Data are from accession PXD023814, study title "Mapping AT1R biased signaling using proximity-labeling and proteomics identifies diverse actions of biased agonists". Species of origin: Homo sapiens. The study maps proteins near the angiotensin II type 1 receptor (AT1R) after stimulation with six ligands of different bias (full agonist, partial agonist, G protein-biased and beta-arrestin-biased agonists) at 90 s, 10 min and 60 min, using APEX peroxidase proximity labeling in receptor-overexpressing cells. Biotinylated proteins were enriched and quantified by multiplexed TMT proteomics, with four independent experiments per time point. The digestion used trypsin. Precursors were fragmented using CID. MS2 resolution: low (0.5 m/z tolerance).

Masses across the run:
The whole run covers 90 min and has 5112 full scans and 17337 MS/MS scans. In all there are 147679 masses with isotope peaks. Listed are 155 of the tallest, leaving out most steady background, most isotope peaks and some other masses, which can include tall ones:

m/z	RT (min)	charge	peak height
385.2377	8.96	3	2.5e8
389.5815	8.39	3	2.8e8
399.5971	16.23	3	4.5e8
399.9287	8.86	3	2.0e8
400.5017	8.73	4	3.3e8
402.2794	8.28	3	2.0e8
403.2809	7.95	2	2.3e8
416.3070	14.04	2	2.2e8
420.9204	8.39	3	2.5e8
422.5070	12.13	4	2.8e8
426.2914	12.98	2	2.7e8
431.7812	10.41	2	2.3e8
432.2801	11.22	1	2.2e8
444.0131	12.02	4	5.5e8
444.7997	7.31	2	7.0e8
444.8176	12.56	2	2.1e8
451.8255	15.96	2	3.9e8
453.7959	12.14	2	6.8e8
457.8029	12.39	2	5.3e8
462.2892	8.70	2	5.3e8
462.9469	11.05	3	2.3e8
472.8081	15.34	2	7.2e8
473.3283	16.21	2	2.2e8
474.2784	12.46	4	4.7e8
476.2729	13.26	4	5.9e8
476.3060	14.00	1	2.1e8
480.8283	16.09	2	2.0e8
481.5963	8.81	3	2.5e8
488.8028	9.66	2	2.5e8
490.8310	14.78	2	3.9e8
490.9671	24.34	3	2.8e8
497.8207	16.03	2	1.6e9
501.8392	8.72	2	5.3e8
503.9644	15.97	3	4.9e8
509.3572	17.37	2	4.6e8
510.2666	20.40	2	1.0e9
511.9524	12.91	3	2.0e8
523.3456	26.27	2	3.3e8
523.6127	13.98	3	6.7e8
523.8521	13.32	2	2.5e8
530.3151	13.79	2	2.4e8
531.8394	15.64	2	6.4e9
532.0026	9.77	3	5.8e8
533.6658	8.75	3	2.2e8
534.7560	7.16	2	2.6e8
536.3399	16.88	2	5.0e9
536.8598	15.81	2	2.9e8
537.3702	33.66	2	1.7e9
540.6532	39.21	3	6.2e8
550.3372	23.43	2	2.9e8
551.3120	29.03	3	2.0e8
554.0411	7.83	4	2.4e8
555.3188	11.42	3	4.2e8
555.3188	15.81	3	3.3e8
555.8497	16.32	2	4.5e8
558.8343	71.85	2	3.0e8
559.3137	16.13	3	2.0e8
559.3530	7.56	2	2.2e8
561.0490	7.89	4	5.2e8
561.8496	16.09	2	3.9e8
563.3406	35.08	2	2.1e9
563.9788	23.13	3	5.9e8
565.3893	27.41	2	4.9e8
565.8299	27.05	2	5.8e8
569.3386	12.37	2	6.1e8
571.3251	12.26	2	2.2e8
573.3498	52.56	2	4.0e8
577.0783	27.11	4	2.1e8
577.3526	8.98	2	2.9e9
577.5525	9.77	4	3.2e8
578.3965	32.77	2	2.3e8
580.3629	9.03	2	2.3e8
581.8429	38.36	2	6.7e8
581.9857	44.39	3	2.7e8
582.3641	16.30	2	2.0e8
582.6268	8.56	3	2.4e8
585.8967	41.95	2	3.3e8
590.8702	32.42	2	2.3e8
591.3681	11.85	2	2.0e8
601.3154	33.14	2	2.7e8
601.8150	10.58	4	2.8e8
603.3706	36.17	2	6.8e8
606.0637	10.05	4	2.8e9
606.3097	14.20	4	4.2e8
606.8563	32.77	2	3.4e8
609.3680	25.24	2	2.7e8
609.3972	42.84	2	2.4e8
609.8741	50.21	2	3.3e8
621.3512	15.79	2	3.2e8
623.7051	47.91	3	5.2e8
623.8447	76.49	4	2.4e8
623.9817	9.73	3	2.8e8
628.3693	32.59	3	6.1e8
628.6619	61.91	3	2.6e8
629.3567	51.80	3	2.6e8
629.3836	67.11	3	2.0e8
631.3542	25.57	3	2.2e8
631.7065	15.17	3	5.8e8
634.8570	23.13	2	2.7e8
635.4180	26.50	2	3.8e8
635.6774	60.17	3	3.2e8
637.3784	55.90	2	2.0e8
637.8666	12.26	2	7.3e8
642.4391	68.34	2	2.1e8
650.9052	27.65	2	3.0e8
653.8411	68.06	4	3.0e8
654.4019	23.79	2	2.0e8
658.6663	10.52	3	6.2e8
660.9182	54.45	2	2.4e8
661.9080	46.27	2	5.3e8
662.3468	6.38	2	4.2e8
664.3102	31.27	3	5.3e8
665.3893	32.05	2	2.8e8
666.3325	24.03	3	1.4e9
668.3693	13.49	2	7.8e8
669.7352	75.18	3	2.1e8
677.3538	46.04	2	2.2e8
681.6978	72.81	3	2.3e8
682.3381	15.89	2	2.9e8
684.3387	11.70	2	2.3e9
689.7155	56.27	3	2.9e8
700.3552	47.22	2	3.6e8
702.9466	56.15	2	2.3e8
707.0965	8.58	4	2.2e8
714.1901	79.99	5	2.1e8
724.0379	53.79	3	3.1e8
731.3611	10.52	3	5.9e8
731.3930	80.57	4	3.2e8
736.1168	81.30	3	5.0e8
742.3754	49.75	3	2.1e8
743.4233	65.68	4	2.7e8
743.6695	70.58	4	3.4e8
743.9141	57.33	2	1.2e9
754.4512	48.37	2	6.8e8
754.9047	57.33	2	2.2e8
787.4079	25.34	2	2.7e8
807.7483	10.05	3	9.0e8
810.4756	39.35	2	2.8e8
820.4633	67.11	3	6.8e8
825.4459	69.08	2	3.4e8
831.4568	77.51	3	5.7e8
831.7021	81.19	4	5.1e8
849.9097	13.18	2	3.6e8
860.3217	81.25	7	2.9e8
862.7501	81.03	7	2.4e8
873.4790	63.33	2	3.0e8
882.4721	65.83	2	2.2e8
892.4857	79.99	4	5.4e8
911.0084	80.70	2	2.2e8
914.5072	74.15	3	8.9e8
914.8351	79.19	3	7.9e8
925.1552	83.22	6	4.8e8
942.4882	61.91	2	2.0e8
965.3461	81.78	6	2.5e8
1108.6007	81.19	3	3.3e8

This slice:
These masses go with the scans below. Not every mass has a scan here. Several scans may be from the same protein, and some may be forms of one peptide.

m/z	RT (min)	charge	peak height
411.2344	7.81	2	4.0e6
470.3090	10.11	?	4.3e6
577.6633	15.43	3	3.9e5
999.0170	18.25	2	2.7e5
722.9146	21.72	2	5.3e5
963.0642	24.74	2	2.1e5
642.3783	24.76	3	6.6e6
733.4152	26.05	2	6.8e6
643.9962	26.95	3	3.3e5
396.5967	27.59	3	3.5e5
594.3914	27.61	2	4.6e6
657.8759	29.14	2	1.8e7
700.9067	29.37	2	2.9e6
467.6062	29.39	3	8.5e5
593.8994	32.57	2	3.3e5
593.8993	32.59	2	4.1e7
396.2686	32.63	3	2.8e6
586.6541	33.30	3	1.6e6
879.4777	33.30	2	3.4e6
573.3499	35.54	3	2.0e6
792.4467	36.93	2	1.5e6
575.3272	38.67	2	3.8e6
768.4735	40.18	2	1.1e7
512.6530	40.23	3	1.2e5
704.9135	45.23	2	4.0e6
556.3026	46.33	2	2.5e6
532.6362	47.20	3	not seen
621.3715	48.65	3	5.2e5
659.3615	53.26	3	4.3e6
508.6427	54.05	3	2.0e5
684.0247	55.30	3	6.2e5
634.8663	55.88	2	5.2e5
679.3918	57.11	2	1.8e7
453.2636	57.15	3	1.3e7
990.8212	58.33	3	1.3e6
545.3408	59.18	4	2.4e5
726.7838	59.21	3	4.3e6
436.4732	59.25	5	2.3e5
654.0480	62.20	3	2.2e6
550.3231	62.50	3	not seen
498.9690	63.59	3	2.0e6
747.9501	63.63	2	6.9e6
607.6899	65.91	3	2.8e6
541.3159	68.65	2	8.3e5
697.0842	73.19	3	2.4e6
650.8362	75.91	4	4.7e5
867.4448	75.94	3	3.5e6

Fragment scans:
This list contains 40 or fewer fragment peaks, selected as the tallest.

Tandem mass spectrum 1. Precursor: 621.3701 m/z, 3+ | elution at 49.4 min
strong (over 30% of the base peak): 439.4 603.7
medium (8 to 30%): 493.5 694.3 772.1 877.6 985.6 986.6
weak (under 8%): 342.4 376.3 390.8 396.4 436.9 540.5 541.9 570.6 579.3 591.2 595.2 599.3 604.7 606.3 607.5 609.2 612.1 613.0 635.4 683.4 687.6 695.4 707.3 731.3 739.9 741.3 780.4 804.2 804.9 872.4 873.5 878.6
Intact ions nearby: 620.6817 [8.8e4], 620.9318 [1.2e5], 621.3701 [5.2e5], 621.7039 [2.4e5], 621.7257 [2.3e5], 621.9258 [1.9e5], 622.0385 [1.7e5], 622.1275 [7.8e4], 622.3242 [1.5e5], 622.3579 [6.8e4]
Call: (tmt)-SGPVMGGGLPPPPIK(tmt) [very likely, 90%]
Peak annotations: y4(2+) at 342.4, y5(2+) at 390.8, b8(2+) at 436.9, y6(2+) at 439.4, b9(2+) at 493.5, b10(2+) at 541.9, y5 at 780.4, b8 at 872.4, b8+i at 873.5, y6 at 877.6, y6+i at 878.6, b9 at 985.6, b9+i at 986.6

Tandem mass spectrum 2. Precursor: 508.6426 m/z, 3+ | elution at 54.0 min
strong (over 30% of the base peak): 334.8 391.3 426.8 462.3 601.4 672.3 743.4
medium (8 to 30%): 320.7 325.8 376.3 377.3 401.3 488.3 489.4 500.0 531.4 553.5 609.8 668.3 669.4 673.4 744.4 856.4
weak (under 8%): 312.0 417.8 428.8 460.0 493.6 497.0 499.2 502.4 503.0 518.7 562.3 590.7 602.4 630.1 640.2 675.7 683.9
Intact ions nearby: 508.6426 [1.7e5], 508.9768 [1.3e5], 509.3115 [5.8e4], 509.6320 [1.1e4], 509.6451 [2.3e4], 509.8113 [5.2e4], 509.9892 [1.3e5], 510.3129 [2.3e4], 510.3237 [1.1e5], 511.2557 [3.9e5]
Call: (tmt)-DVSHLAALSLLR [near certain, 99%]
Peak annotations: b4(2+) at 334.8, b5(2+) at 391.3, y3 at 401.3, b6-H2O(2+) at 417.8, b6(2+) at 426.8, y8(2+) at 428.8, b7(2+) at 462.3, y4 at 488.3, b8(2+) at 518.7, b3 at 531.4, b9-H2O(2+) at 553.5, b9(2+) at 562.3, y5 at 601.4, y5+i at 602.4, b10-H2O(2+) at 609.8, b4 at 668.3, b4+i at 669.4, y6 at 672.3, y6+i at 673.4, b11(2+) at 675.7, y7 at 743.4, y7+i at 744.4, y8 at 856.4

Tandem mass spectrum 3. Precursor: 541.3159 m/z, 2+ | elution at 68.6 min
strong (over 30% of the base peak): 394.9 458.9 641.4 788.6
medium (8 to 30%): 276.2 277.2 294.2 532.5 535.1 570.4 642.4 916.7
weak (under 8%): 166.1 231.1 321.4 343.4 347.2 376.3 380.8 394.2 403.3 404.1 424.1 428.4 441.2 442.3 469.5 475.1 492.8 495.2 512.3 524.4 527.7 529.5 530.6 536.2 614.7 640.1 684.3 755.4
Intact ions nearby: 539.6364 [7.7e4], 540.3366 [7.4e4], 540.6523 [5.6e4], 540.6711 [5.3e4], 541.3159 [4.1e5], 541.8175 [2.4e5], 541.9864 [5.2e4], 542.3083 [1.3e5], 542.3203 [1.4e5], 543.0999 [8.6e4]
Call: (tmt)-LVQAFQF [near certain, 99%]
Peak annotations: y1 at 166.1, y2-H2O at 276.2, y2 at 294.2, b1 at 343.4, y3-NH3 at 424.1, y3 at 441.2, b2 at 442.3, y4-NH3 at 495.2, y4 at 512.3, prec-H2O(2+) at 532.5, b3 at 570.4, b4 at 641.4, b4+i at 642.4, b5 at 788.6, b6 at 916.7

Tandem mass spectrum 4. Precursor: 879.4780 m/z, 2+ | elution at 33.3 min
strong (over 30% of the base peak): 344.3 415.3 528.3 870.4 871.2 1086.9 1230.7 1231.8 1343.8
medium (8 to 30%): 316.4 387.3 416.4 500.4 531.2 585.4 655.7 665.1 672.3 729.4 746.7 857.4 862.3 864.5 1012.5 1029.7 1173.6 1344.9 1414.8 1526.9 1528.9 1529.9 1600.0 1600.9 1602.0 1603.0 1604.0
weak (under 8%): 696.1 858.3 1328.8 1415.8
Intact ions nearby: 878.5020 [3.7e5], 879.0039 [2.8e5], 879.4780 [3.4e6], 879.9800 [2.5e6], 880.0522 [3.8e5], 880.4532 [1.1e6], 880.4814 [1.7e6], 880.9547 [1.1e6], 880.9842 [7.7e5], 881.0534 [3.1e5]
Call: (tmt)-NAIGSGPWSQTVVGR [near certain, 99%]
Peak annotations: a1 at 316.4, b1 at 344.3, a2 at 387.3, b2 at 415.3, b2+i at 416.4, a3 at 500.4, b3 at 528.3, y5 at 531.2, b4 at 585.4, b5 at 672.3, b6 at 729.4, y7 at 746.7, prec-H2O(2+) at 870.4, b8 at 1012.5, y9 at 1029.7, y10 at 1086.9, y11 at 1173.6, y12 at 1230.7, y12+i at 1231.8, b11 at 1328.8, y13 at 1343.8, y13+i at 1344.9, y14 at 1414.8, y14+i at 1415.8, b13 at 1526.9

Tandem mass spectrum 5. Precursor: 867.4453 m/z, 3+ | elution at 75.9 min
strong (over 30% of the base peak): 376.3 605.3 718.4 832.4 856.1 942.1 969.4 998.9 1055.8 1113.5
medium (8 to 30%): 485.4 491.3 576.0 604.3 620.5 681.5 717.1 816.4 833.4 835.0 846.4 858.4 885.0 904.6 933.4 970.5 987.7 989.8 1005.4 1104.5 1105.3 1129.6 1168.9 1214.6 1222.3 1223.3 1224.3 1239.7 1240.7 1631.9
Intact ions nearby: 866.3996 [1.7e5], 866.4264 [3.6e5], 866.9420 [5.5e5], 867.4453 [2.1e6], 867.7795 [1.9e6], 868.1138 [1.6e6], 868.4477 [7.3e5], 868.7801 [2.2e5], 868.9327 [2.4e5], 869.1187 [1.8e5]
Call: (tmt)-LFDLGETYAFNMHNNLDK(tmt) [near certain, 99%]
Peak annotations: y1 at 376.3, y6(2+) at 485.4, y2 at 491.3, y3 at 604.3, b3 at 605.3, b9(2+) at 620.5, y9(2+) at 681.5, y10(2+) at 717.1, y4 or b4 at 718.4, b12(2+) at 816.4, y5 at 832.4, y5+i at 833.4, b13(2+) at 885.0, y13-H2O(2+) or b6 at 904.6, y14(2+) or b14(2+) at 942.1, y6 at 969.4, y6+i at 970.5, b15(2+) or y15(2+) at 998.9, b7 at 1005.4, y16(2+) or b16(2+) at 1055.8, b17-NH3(2+) or b17-H2O(2+) at 1104.5, b17(2+) at 1113.5, y17(2+) at 1129.6, y8 at 1214.6, b9 at 1239.7, b9+i at 1240.7, b12 at 1631.9

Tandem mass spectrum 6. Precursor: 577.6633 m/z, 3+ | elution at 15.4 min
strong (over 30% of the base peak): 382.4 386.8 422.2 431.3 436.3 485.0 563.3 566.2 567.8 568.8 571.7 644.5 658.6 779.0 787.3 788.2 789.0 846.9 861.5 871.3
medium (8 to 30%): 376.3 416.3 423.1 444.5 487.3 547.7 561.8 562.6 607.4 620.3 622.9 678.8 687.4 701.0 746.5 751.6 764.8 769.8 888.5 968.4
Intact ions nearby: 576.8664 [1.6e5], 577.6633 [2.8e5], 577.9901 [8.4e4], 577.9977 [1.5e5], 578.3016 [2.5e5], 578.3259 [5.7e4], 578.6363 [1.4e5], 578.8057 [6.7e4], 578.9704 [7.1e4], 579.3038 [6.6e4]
Call: (tmt)-TLYRPPSSLAPGSR [near certain, 99%]
Peak annotations: b4(2+) at 382.4, y4 or a2 at 416.3, y9(2+) at 436.3, b2 at 444.5, y10(2+) at 485.0, y5 at 487.3, y11(2+) at 563.3, b8(2+) at 566.2, prec-H2O(3+) at 571.7, b3 at 607.4, b9(2+) at 622.9, y12(2+) at 644.5, b10(2+) at 658.6, y7 at 687.4, y13(2+) at 701.0, b4-NH3 at 746.5, b13(2+) at 779.0, y9 at 871.3, y10 at 968.4

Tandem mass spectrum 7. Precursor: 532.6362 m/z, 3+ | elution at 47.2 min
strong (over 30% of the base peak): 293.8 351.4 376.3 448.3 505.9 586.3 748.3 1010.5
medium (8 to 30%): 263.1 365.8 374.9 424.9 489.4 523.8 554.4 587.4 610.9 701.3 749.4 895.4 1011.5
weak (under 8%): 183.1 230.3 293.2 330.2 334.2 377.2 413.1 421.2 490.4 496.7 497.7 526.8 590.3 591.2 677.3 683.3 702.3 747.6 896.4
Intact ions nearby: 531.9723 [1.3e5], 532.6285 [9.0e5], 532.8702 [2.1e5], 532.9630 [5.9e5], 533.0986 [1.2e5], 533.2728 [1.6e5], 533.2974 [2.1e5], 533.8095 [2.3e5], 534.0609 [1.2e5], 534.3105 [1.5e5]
Call: (tmt)-AASMSAFDPLK(tmt) [near certain, 99%]
Peak annotations: y3(2+) at 293.8, b5-H2O(2+) at 330.2, y4(2+) at 351.4, b6-H2O(2+) at 365.8, b6(2+) at 374.9, y1 at 376.3, y1+i at 377.2, y5(2+) at 424.9, b7(2+) at 448.3, y2 at 489.4, y2+i at 490.4, b8-H2O(2+) at 496.7, b8(2+) at 505.9, prec-H2O(3+) at 526.8, b9(2+) at 554.4, y3 at 586.3, y3+i at 587.4, b4 at 590.3, b4+i at 591.2, b10(2+) at 610.9, b5 at 677.3, y4 at 701.3, y4+i at 702.3, b6 at 748.3, b6+i at 749.4, b7 at 895.4, b7+i at 896.4, b8 at 1010.5, b8+i at 1011.5

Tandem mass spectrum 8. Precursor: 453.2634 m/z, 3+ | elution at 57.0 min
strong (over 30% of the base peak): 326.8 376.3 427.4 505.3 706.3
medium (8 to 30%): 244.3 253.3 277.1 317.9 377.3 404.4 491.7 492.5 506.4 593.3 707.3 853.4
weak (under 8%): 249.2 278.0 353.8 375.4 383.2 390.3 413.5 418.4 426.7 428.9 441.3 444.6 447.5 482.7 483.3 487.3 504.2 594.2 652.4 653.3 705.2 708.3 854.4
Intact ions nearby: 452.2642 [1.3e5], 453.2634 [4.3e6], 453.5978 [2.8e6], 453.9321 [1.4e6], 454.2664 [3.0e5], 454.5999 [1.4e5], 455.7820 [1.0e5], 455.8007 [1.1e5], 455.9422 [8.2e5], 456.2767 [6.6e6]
Call: (tmt)-FTDLFEK(tmt) [very likely, 85%] / (tmt)-YLEAEFK(tmt) [long shot, 10%]
More than one sequence is compatible with the scan.
Peak annotations under the best match: y2(2+) at 253.3, y3(2+) at 326.8, b4(2+) at 353.8, y1 at 376.3, y4(2+) at 383.2, b5(2+) at 427.4, y2-H2O at 487.3, b6(2+) or y6(2+) at 491.7, y2 at 505.3, y2+i at 506.4, b3 at 593.3, b3+i at 594.2, y3 at 652.4, y3+i at 653.3, b4 at 706.3, b4+i at 707.3, b5 at 853.4, b5+i at 854.4

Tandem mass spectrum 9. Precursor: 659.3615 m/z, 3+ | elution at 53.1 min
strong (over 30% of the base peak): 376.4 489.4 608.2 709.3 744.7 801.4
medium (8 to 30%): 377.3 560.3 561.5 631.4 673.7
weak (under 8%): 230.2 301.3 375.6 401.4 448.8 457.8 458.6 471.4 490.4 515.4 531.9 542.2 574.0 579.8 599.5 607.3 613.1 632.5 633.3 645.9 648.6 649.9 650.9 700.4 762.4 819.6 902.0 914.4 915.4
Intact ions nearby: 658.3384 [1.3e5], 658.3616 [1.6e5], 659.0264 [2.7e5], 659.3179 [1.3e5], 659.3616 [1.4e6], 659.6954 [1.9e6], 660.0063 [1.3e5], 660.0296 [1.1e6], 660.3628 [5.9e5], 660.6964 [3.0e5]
Call: (tmt)-APGMNTIDQGMAALK(tmt) [near certain, 99%]
Peak annotations: b1 at 301.3, y1 at 376.4, y1+i at 377.3, b7-H2O(2+) at 448.8, b7(2+) at 457.8, y2 at 489.4, y2+i at 490.4, y3 at 560.3, b10(2+) at 608.2, y4 at 631.4, y4+i at 632.5, b11(2+) at 673.7, b5 at 700.4, b12(2+) at 709.3, b13(2+) at 744.7, y5 at 762.4, b6 at 801.4, y6 at 819.6, b7 at 914.4, b7+i at 915.4

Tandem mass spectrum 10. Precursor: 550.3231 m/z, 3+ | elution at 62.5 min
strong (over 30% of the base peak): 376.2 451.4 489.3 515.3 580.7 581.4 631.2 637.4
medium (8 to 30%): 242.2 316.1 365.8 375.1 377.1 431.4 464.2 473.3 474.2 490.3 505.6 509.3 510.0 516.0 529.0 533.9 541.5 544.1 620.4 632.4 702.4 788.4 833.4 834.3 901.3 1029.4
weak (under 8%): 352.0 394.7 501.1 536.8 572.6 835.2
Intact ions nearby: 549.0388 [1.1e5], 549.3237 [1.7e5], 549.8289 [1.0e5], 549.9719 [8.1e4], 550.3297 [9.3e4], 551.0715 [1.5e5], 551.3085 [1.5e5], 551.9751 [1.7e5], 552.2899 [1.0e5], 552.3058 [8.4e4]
Call: (tmt)-QDMLALQMIK(tmt) [near certain, 99%]
Peak annotations: y1 at 376.2, y1+i at 377.1, b5(2+) at 394.7, y5(2+) at 431.4, b6(2+) at 451.4, b2 at 473.3, y2 at 489.3, y2+i at 490.3, b7(2+) at 515.3, b8(2+) at 580.7, y3 at 620.4, b9(2+) at 637.4, b5 at 788.4, b6 at 901.3, b7 at 1029.4

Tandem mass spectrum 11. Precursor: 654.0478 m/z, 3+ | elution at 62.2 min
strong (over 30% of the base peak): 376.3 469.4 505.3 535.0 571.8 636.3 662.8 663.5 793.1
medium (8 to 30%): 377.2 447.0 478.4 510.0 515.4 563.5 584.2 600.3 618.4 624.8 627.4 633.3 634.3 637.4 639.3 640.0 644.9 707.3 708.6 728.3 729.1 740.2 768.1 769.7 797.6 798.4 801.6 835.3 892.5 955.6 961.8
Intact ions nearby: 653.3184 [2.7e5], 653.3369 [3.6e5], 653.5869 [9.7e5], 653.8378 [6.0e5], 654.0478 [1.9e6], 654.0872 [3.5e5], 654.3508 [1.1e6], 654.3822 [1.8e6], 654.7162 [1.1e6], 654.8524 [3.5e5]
Call: (tmt)-LLQAGGSVLGQAMEK(tmt) [near certain, 99%]
Peak annotations: y1 at 376.3, y1+i at 377.2, b8-H2O(2+) at 469.4, b8(2+) at 478.4, y2 at 505.3, b9(2+) at 535.0, b10(2+) at 563.5, b11-H2O(2+) or y3-H2O at 618.4, y10(2+) at 624.8, b11(2+) at 627.4, y3 at 636.3, b12(2+) at 662.8, y4 at 707.3, b13(2+) at 728.3, b14(2+) at 793.1, y5 at 835.3, y6 at 892.5, b8 at 955.6

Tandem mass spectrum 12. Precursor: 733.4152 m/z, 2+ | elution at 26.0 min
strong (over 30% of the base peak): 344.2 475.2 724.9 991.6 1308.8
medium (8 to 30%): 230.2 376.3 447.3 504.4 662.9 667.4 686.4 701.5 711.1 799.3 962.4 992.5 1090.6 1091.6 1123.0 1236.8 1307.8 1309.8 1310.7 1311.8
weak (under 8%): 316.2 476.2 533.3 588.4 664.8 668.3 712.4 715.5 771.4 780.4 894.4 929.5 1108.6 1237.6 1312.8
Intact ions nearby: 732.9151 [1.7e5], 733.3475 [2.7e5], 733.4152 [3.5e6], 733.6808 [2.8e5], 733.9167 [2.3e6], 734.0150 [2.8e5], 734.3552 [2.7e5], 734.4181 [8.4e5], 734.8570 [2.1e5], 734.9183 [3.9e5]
Call: (tmt)-FC(cam)PSIQGAK(tmt) [very likely, 95%]
Peak annotations: y1 at 376.3, y2 at 447.3, y3 at 504.4, y7 at 929.5, b6 at 962.4, a7 at 991.6, b8 at 1090.6, b8+i at 1091.6

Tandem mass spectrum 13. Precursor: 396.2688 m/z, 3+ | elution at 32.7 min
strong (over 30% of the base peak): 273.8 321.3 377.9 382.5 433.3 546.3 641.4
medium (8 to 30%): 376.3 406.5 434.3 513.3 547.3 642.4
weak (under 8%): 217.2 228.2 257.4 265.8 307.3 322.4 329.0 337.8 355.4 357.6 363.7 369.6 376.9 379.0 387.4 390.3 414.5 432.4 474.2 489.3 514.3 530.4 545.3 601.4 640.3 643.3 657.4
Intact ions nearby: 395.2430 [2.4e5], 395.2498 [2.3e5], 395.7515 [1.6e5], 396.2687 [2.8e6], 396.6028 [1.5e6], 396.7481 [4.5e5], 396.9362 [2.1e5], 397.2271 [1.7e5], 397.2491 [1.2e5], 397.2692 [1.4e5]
Call: (tmt)-LAVQIGK(tmt) [near certain, 99%]
Peak annotations: y3(2+) at 273.8, b4(2+) at 321.3, y4(2+) at 337.8, y1 at 376.3, b5(2+) at 377.9, y5(2+) at 387.4, b6(2+) at 406.5, y2 at 433.3, y2+i at 434.3, b3 at 513.3, b3+i at 514.3, y3 at 546.3, y3+i at 547.3, b4 at 641.4, b4+i at 642.4

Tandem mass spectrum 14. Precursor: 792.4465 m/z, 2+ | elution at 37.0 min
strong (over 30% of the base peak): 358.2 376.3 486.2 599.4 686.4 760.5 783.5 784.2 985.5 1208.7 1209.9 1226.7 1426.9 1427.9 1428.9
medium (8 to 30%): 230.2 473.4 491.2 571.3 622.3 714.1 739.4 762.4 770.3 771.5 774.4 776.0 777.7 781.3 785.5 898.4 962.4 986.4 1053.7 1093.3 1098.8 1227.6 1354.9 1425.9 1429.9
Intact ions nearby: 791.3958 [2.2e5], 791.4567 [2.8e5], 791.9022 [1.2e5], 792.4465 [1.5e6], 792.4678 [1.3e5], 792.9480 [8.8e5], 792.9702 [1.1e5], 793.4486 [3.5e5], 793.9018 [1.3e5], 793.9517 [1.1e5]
Call: (tmt)-QQLSLYMDK(tmt) [near certain, 99%]
Peak annotations: b1 at 358.2, y1 at 376.3, b2 at 486.2, y2 at 491.2, a3 at 571.3, b3 at 599.4, y3 at 622.3, b4 at 686.4, prec-H2O(2+) at 783.5, y4 at 785.5, y5 at 898.4, b6 at 962.4, y6 at 985.5, y6+i at 986.4, y7 at 1098.8, b8 at 1208.7, y8 at 1226.7, y8+i at 1227.6

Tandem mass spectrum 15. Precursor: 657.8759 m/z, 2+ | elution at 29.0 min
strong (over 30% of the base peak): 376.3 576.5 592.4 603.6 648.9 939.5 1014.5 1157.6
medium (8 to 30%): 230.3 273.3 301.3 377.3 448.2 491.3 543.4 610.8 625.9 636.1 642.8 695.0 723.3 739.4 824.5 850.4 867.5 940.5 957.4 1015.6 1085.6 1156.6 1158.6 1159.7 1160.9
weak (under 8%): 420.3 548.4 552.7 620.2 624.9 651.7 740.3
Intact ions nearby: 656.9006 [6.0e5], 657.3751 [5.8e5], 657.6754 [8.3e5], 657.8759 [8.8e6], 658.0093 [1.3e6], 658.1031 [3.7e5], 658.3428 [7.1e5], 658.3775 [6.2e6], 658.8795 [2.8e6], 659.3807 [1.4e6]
Call: (tmt)-AFQFTDK(tmt) [near certain, 99%]
Peak annotations: a1 at 273.3, b1 at 301.3, y1 at 376.3, y1+i at 377.3, a2 at 420.3, b2 at 448.2, y2 at 491.3, a3 at 548.4, b3 at 576.5, y3 at 592.4, prec-H2O(2+) at 648.9, b4 at 723.3, y4 at 739.4, y4+i at 740.3, b5 at 824.5, y5-NH3 at 850.4, y5 at 867.5, b6 at 939.5, b6+i at 940.5, y6 at 1014.5, y6+i at 1015.6

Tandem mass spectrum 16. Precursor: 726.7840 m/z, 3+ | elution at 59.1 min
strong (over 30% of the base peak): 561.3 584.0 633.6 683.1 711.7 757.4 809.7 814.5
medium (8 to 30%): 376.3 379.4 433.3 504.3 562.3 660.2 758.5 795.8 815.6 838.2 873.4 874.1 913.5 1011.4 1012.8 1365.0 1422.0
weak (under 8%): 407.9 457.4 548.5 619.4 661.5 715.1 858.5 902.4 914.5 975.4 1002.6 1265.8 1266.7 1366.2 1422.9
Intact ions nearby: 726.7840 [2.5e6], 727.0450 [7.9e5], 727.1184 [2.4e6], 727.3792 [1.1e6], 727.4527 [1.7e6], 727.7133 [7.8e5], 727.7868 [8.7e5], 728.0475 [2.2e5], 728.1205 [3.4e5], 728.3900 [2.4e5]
Call: (tmt)-TVRPGELLAVVGPVGAGK(tmt) [near certain, 99%]
Peak annotations: y1 at 376.3, y6(2+) at 379.4, y7(2+) at 407.9, y2 at 433.3, y8(2+) at 457.4, y3 at 504.3, b8(2+) at 548.5, y4 at 561.3, y4+i at 562.3, b9(2+) or y16(3+) at 584.0, b10(2+) at 633.6, y5 at 660.2, b11(2+) at 683.1, b12(2+) at 711.7, y6 at 757.4, y6+i at 758.5, b14(2+) at 809.7, y7 at 814.5, y7+i at 815.6, b15(2+) at 838.2, b16(2+) at 873.4, b17(2+) at 902.4, y8 at 913.5, y8+i at 914.5, y9 at 1012.8, b10 at 1265.8, b10+i at 1266.7, b11 at 1365.0, b11+i at 1366.2, b12 at 1422.0, b12+i at 1422.9

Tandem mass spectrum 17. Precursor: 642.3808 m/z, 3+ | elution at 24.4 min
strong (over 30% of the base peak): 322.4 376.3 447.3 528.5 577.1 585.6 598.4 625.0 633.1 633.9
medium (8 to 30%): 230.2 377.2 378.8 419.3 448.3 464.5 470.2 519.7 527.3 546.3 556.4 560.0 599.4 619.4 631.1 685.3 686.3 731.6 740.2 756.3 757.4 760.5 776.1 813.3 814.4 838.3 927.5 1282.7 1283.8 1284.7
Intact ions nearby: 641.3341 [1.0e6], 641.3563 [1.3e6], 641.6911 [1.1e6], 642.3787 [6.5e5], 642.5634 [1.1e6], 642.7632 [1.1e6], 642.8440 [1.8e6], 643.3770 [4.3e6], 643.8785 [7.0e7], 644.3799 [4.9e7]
Call: (tmt)-PTVASQNQNLPVAK(tmt) [near certain, 99%]
Peak annotations: y4(2+) at 322.4, y1 at 376.3, y1+i at 377.2, y5(2+) at 378.8, y2 at 447.3, y2+i at 448.3, b7(2+) at 464.5, b8-H2O(2+) or b8-NH3(2+) at 519.7, b3 at 527.3, b8(2+) at 528.5, y3 at 546.3, b9(2+) at 585.6, b4 at 598.4, b4+i at 599.4, b10-H2O(2+) at 633.1, b5 at 685.3, b5+i at 686.3, y5 at 756.3, b6 at 813.3, b7 at 927.5, b10 at 1282.7, b10+i at 1283.8

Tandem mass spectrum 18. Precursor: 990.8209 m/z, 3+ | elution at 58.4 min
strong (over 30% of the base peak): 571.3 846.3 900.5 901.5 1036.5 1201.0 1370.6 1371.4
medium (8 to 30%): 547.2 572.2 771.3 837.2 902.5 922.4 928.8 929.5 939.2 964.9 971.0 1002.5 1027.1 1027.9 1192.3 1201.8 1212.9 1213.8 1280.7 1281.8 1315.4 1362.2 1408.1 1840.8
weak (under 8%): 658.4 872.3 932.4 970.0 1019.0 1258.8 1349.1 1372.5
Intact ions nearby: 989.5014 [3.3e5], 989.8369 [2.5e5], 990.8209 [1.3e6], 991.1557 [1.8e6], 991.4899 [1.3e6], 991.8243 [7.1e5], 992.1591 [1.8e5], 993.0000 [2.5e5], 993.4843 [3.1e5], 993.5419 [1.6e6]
Call: no reliable match

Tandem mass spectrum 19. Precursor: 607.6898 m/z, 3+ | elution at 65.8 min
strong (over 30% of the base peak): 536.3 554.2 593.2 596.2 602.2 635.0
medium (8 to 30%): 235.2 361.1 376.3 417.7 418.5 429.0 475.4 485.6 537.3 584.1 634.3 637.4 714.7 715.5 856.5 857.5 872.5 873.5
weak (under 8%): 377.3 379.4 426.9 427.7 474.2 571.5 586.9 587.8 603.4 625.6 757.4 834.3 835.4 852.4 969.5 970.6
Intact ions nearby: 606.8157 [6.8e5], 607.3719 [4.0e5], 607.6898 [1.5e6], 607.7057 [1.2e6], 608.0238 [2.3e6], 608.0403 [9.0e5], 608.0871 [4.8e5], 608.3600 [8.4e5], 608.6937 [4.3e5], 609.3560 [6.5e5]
Call: (tmt)-ITLEAVLNTTC(cam)K(tmt) [near certain, 99%]
Peak annotations: y1 at 376.3, y1+i at 377.3, y5(2+) at 426.9, b6(2+) at 429.0, b7(2+) at 485.6, y2 at 536.3, y2+i at 537.3, b9-H2O(2+) at 584.1, b9(2+) at 593.2, b10-H2O(2+) at 634.3, y3 at 637.4, b5 at 757.4, y5-NH3 at 835.4, y5 at 852.4, b6 at 856.5, b6+i at 857.5, b7 at 969.5

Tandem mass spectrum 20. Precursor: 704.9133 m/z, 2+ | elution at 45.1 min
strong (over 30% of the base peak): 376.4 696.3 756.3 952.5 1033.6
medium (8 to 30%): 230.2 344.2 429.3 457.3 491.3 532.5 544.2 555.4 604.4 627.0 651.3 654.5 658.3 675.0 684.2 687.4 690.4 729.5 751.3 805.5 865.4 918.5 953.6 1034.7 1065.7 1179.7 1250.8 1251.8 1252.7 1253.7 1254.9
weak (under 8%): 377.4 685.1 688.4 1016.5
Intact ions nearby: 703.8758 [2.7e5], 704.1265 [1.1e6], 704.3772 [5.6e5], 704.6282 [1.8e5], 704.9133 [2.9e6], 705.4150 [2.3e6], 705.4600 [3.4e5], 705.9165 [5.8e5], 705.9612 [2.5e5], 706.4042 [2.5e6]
Call: (tmt)-NLSNFLDK(tmt) [near certain, 99%]
Peak annotations: b1 at 344.2, y1 or y4(2+) at 376.4, a2 at 429.3, b2 at 457.3, y2 at 491.3, b3 at 544.2, y3 at 604.4, b4 at 658.3, prec-H2O(2+) at 696.3, y4 at 751.3, b5 at 805.5, y5 at 865.4, b6 at 918.5, y6 at 952.5, y6+i at 953.6, b7-NH3 at 1016.5, b7 at 1033.6, b7+i at 1034.7, y7 at 1065.7

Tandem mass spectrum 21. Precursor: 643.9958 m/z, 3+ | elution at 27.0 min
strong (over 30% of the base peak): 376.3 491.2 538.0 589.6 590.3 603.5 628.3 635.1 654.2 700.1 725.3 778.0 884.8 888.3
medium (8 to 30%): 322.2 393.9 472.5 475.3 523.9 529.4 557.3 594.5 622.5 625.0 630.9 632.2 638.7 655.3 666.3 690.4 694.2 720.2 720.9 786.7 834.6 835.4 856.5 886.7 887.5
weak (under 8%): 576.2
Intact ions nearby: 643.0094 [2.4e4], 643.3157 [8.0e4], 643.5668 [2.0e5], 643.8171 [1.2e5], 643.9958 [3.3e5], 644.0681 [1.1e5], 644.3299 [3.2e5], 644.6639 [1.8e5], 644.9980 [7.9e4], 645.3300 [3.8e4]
Call: (tmt)-RQEWNMMAYDK(tmt) [near certain, 99%]
Peak annotations: b3(2+) at 322.2, y1 at 376.3, b5(2+) at 472.5, y2 at 491.2, b6(2+) at 538.0, b7(2+) at 603.5, b8(2+) at 638.7, y3 at 654.2, y3+i at 655.3, b9(2+) at 720.2, y4 at 725.3, b10(2+) at 778.0, y5 at 856.5

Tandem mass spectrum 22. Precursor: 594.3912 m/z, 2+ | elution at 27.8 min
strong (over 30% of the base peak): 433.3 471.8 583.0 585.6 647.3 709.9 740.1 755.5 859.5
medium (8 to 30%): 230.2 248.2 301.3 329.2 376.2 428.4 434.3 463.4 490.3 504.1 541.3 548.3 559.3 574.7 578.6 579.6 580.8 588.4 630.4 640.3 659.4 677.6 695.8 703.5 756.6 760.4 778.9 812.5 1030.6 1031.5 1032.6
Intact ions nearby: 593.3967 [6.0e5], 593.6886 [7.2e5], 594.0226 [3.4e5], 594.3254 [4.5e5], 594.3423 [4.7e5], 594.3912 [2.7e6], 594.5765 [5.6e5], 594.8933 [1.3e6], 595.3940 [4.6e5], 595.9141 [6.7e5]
Call: (tmt)-VVLVDGK(tmt) [near certain, 99%]
Peak annotations: a1 at 301.3, b1 at 329.2, y1 at 376.2, b2 at 428.4, y2 at 433.3, y2+i at 434.3, b3 at 541.3, y3 at 548.3, prec-H2O(2+) at 585.6, y4-NH3 at 630.4, b4 at 640.3, y4 at 647.3, b5 at 755.5, b5+i at 756.6, y5 at 760.4, b6 at 812.5, y6 at 859.5

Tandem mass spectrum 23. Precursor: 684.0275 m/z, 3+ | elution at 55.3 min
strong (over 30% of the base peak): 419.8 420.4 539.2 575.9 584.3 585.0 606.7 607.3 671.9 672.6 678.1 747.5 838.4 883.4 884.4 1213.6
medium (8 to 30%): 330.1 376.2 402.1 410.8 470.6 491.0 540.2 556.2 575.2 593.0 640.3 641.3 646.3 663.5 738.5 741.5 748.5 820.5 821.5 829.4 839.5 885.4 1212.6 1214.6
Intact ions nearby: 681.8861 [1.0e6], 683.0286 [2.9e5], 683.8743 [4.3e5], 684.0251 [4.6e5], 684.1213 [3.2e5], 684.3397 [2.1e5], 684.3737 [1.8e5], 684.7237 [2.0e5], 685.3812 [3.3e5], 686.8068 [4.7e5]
Call: (tmt)-TFEEFPMTPTTYK(tmt) [near certain, 99%]
Peak annotations: y1 at 376.2, y5(2+) at 419.8, y6(2+) at 470.6, b6(2+) at 491.0, y2 at 539.2, y2+i at 540.2, b7(2+) at 556.2, y8(2+) at 584.3, b8(2+) at 606.7, b3 at 607.3, y3 at 640.3, b9-H2O(2+) at 646.3, prec-H2O(3+) at 678.1, y4 at 741.5, b11-H2O(2+) at 747.5, y5-H2O at 820.5, y5 at 838.4, y5+i at 839.5, b5 at 883.4, b5+i at 884.4, b8 at 1212.6

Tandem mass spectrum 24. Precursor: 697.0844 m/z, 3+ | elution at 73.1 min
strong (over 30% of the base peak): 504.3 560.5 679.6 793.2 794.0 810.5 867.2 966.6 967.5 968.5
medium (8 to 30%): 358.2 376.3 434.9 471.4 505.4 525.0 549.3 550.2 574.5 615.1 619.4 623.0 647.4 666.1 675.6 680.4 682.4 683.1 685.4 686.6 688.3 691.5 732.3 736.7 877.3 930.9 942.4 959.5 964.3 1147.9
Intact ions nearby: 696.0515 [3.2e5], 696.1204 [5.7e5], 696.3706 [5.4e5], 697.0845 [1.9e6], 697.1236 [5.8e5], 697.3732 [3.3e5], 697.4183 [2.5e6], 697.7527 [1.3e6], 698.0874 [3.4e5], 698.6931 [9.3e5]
Call: unidentified

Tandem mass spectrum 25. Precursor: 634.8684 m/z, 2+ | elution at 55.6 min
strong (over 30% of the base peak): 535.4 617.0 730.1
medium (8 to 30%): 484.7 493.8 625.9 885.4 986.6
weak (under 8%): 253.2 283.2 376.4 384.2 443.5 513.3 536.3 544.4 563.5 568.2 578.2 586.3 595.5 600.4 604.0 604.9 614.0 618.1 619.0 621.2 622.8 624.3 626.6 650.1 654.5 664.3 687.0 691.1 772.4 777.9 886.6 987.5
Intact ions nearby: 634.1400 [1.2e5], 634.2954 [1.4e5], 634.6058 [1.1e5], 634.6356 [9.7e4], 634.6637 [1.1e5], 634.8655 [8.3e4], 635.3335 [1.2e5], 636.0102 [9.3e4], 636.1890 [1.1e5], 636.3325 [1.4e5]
Call: (tmt)-VTGLTALTTY [very likely, 85%] / another sequence or form [long shot, 15%]
Peak annotations: y2 at 283.2, y3 at 384.2, b4 at 600.4, prec-H2O(2+) at 625.9, b6 at 772.4, b7 at 885.4, b7+i at 886.6, b8 at 986.6, b8+i at 987.5

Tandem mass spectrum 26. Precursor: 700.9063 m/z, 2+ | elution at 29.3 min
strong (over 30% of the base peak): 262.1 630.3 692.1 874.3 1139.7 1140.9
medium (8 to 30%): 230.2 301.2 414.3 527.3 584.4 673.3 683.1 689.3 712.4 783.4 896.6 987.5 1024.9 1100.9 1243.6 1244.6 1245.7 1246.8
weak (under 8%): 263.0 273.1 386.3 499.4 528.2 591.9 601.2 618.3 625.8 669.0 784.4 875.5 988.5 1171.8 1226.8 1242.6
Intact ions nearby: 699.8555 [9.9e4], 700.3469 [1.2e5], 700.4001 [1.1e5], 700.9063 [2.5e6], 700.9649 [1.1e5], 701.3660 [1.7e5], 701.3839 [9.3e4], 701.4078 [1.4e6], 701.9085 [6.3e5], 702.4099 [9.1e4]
Call: (tmt)-ALLGQALQDSR [near certain, 99%]
Peak annotations: y2 at 262.1, a1 at 273.1, b1 at 301.2, a2 at 386.3, b2 at 414.3, a3 at 499.4, b3 at 527.3, b3+i at 528.2, b4 at 584.4, y5-NH3 at 601.2, y5 at 618.3, y6 at 689.3, prec-H2O(2+) at 692.1, b5 at 712.4, b6 at 783.4, b6+i at 784.4, y8 at 874.3, y8+i at 875.5, b7 at 896.6, y9 at 987.5, y9+i at 988.5, b8 at 1024.9, b9 at 1139.7, b9+i at 1140.9, b10 at 1226.8

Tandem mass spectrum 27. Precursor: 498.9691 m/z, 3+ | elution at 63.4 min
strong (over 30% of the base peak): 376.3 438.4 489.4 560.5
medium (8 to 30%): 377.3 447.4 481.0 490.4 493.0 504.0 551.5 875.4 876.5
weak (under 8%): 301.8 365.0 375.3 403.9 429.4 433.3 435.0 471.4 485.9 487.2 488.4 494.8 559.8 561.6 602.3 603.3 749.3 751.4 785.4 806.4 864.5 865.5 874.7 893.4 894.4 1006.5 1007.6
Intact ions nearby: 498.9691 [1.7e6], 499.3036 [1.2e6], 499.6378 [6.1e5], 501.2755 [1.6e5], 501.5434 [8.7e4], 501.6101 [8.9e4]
Call: (tmt)-SGIDFGSLLK(tmt) [near certain, 98%]
Peak annotations: b5(2+) at 375.3, y1 at 376.3, y1+i at 377.3, b6(2+) at 403.9, b7-H2O(2+) or y6-H2O(2+) at 438.4, y6(2+) or b7(2+) at 447.4, y2-H2O at 471.4, b3 at 487.2, b3+i at 488.4, y2 at 489.4, y2+i at 490.4, prec-H2O(3+) at 493.0, b8(2+) at 504.0, b9-H2O(2+) at 551.5, b9(2+) at 560.5, b5 at 749.3, b6 at 806.4, b7-H2O or y6-H2O at 875.4, b8 at 1006.5, b8+i at 1007.6

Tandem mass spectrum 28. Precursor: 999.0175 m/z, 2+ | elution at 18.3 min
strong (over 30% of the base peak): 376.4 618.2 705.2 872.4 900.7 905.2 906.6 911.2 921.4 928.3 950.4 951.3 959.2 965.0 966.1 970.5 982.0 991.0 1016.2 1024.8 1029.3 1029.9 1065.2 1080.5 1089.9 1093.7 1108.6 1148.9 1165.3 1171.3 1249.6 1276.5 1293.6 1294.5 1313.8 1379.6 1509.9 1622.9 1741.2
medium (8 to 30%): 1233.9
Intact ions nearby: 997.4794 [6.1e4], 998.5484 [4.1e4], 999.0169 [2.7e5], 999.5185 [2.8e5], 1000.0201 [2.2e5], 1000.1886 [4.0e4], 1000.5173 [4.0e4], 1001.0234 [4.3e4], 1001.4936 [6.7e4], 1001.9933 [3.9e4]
Call: (tmt)-EASTMTNQAESEIK(tmt) [very likely, 90%]
Peak annotations: y3 or b4 at 618.2, y4 at 705.2, y6 at 905.2, y10 at 1379.6

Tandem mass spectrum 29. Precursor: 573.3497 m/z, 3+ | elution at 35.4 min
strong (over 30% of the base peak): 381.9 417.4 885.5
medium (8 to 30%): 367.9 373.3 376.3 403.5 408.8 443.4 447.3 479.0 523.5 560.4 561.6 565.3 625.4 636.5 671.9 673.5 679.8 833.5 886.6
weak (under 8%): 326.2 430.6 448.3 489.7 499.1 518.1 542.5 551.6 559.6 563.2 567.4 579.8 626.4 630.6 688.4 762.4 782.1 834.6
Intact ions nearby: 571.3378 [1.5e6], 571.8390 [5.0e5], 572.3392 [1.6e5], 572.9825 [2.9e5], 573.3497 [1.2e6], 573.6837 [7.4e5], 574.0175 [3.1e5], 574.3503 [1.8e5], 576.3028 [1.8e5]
Call: (tmt)-LPANHAPDILAK(tmt) [near certain, 99%]
Peak annotations: y1 at 376.3, b5(2+) at 381.9, y9(3+) at 403.5, b6(2+) at 417.4, y6(2+) at 443.4, y2 at 447.3, y2+i at 448.3, y7(2+) at 479.0, b8(2+) at 523.5, y3-H2O at 542.5, y3 at 560.4, b9(2+) at 579.8, b4 at 625.4, b4+i at 626.4, b10(2+) at 636.5, b11(2+) at 671.9, y4 at 673.5, y11(2+) at 688.4, b5 at 762.4, b6 at 833.5, b6+i at 834.6, y6 at 885.5, y6+i at 886.6

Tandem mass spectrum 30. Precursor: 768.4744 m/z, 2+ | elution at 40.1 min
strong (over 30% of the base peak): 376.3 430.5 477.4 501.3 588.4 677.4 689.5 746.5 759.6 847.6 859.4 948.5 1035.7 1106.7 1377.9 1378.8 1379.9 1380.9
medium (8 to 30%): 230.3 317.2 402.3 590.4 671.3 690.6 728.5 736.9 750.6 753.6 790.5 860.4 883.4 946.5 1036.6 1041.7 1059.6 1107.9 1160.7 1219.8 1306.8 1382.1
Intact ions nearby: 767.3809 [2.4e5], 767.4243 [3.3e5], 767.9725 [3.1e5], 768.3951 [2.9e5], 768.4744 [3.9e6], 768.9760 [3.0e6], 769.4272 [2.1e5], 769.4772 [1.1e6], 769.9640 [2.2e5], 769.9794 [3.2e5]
Call: (tmt)-SLASTGLSLTK(tmt) [near certain, 99%]
Peak annotations: b1 at 317.2, y1 at 376.3, a2 at 402.3, b2 at 430.5, y2 at 477.4, b3 at 501.3, b4 at 588.4, y3 at 590.4, b5-H2O at 671.3, y4 at 677.4, b5 at 689.5, b5+i at 690.6, b6-H2O at 728.5, b6 at 746.5, prec-H2O(2+) at 759.6, y5 at 790.5, y6 at 847.6, b7 at 859.4, b7+i at 860.4, b8 at 946.5, y7 at 948.5, y8 at 1035.7, y8+i at 1036.6, b9-H2O at 1041.7, b9 at 1059.6, y9 at 1106.7, y9+i at 1107.9, b10 at 1160.7, y10 at 1219.8

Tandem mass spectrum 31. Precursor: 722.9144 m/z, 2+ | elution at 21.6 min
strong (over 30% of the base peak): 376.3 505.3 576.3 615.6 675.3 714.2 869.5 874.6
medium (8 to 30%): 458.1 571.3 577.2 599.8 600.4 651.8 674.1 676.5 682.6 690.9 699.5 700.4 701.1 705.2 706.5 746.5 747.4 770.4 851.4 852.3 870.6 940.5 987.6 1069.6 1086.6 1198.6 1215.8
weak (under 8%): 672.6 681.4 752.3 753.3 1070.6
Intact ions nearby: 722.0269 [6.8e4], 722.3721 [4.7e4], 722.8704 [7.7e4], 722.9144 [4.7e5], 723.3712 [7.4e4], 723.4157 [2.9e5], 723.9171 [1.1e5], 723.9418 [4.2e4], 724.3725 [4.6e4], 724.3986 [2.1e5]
Call: TQEVLQAVAEK(tmt) [near certain, 99%]
Peak annotations: y1 at 376.3, b4 at 458.1, y2 at 505.3, b5 at 571.3, y3 at 576.3, y3+i at 577.2, y10(2+) at 672.6, y4 at 675.3, y4+i at 676.5, b6-H2O at 681.4, b6 at 699.5, b6+i at 700.4, prec-H2O(2+) at 714.2, y5 at 746.5, y5+i at 747.4, b7-H2O at 752.3, b7 at 770.4, b8-H2O at 851.4, b8 at 869.5, b8+i at 870.6, y6 at 874.6, b9 at 940.5, y7 at 987.6, b10 at 1069.6, b10+i at 1070.6, y8 at 1086.6, y9 at 1215.8

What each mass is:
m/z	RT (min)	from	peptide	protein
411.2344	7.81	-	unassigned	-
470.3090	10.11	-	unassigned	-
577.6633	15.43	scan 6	(tmt)-TLYRPPSSLAPGSR	SDK2
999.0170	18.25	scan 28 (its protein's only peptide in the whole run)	(tmt)-EASTMTNQAESEIK(tmt)	GPRIN3 (rests on one peptide)
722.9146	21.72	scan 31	TQEVLQAVAEK(tmt)	AKAP12
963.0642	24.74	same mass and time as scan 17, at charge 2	(tmt)-PTVASQNQNLPVAK(tmt)	PICALM
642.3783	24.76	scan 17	(tmt)-PTVASQNQNLPVAK(tmt)	PICALM
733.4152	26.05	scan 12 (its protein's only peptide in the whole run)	(tmt)-FC(cam)PSIQGAK(tmt)	FBXO30 (rests on one peptide)
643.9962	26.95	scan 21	(tmt)-RQEWNMMAYDK(tmt)	WASF3
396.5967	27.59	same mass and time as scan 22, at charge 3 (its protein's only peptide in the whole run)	(tmt)-VVLVDGK(tmt)	ANKS1A (rests on one peptide)
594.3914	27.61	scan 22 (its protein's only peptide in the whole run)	(tmt)-VVLVDGK(tmt)	ANKS1A (rests on one peptide)
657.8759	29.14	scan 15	(tmt)-AFQFTDK(tmt)	PRDX1
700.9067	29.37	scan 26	(tmt)-ALLGQALQDSR	TXNRD1
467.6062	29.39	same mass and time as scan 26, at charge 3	(tmt)-ALLGQALQDSR	TXNRD1
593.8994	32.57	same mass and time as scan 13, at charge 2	(tmt)-LAVQIGK(tmt)	ATP2B1 (or a close relative)
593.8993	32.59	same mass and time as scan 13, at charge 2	(tmt)-LAVQIGK(tmt)	ATP2B1 (or a close relative)
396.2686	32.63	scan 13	(tmt)-LAVQIGK(tmt)	ATP2B1 (or a close relative)
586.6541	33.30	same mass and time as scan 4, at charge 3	(tmt)-NAIGSGPWSQTVVGR	SDK2
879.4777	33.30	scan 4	(tmt)-NAIGSGPWSQTVVGR	SDK2
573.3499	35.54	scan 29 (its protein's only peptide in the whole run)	(tmt)-LPANHAPDILAK(tmt)	ATP7B (rests on one peptide)
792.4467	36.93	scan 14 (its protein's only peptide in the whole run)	(tmt)-QQLSLYMDK(tmt)	TXLNG (rests on one peptide)
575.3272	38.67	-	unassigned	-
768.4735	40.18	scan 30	(tmt)-SLASTGLSLTK(tmt)	PICALM
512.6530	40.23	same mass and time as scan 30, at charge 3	(tmt)-SLASTGLSLTK(tmt)	PICALM
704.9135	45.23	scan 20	(tmt)-NLSNFLDK(tmt)	PICALM (or a close relative)
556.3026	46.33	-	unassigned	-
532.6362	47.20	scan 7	(tmt)-AASMSAFDPLK(tmt)	TFG
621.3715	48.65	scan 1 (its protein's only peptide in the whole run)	(tmt)-SGPVMGGGLPPPPIK(tmt)	YTHDF1 (rests on one peptide)
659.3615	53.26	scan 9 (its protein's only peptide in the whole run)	(tmt)-APGMNTIDQGMAALK(tmt)	YTHDF2 (rests on one peptide)
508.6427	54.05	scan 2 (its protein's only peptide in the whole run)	(tmt)-DVSHLAALSLLR	NHSL2 (rests on one peptide)
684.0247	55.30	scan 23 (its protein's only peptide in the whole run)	(tmt)-TFEEFPMTPTTYK(tmt)	FLT4 (rests on one peptide)
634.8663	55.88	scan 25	(tmt)-VTGLTALTTY	SDK2
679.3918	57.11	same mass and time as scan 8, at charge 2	(tmt)-FTDLFEK(tmt)	PDCD6IP (or a close relative)
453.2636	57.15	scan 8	(tmt)-FTDLFEK(tmt)	PDCD6IP (or a close relative)
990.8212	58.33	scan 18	unassigned	-
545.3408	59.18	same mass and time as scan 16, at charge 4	(tmt)-TVRPGELLAVVGPVGAGK(tmt)	ABCC4
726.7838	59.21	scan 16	(tmt)-TVRPGELLAVVGPVGAGK(tmt)	ABCC4
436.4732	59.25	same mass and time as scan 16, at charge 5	(tmt)-TVRPGELLAVVGPVGAGK(tmt)	ABCC4
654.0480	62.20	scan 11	(tmt)-LLQAGGSVLGQAMEK(tmt)	CYP51A1
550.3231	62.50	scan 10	(tmt)-QDMLALQMIK(tmt)	PIK3C2A
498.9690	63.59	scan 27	(tmt)-SGIDFGSLLK(tmt)	ABCC4
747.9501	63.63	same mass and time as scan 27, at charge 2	(tmt)-SGIDFGSLLK(tmt)	ABCC4
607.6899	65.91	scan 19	(tmt)-ITLEAVLNTTC(cam)K(tmt)	ZCCHC17
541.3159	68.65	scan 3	(tmt)-LVQAFQF	PRDX1
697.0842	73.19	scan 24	unassigned	-
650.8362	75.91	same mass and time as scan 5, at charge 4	(tmt)-LFDLGETYAFNMHNNLDK(tmt)	SLC4A7
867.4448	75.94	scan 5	(tmt)-LFDLGETYAFNMHNNLDK(tmt)	SLC4A7

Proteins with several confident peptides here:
- Scans 3 and 15: 2 peptides of Peroxiredoxin-1 (PRDX1, Q06830). These scans cover residues 159-168 of its 199 residues.
- Scans 4, 6 and 25: 3 peptides of Protein sidekick-2 (SDK2, Q58EX2). These scans cover residues 955-964, 1179-1193 and 2149-2162 of its 2172 residues.
- Scans 16 and 27: 2 peptides of ATP-binding cassette sub-family C member 4 (ABCC4, O15439). These scans cover residues 434-451 and 623-632 of its 1325 residues.
- Scans 17, 20 and 30: 3 peptides of Phosphatidylinositol-binding clathrin assembly protein (PICALM, Q13492). These scans cover residues 105-112, 308-318 and 516-529 of its 652 residues. 1 of the peptides could also come from a close relative.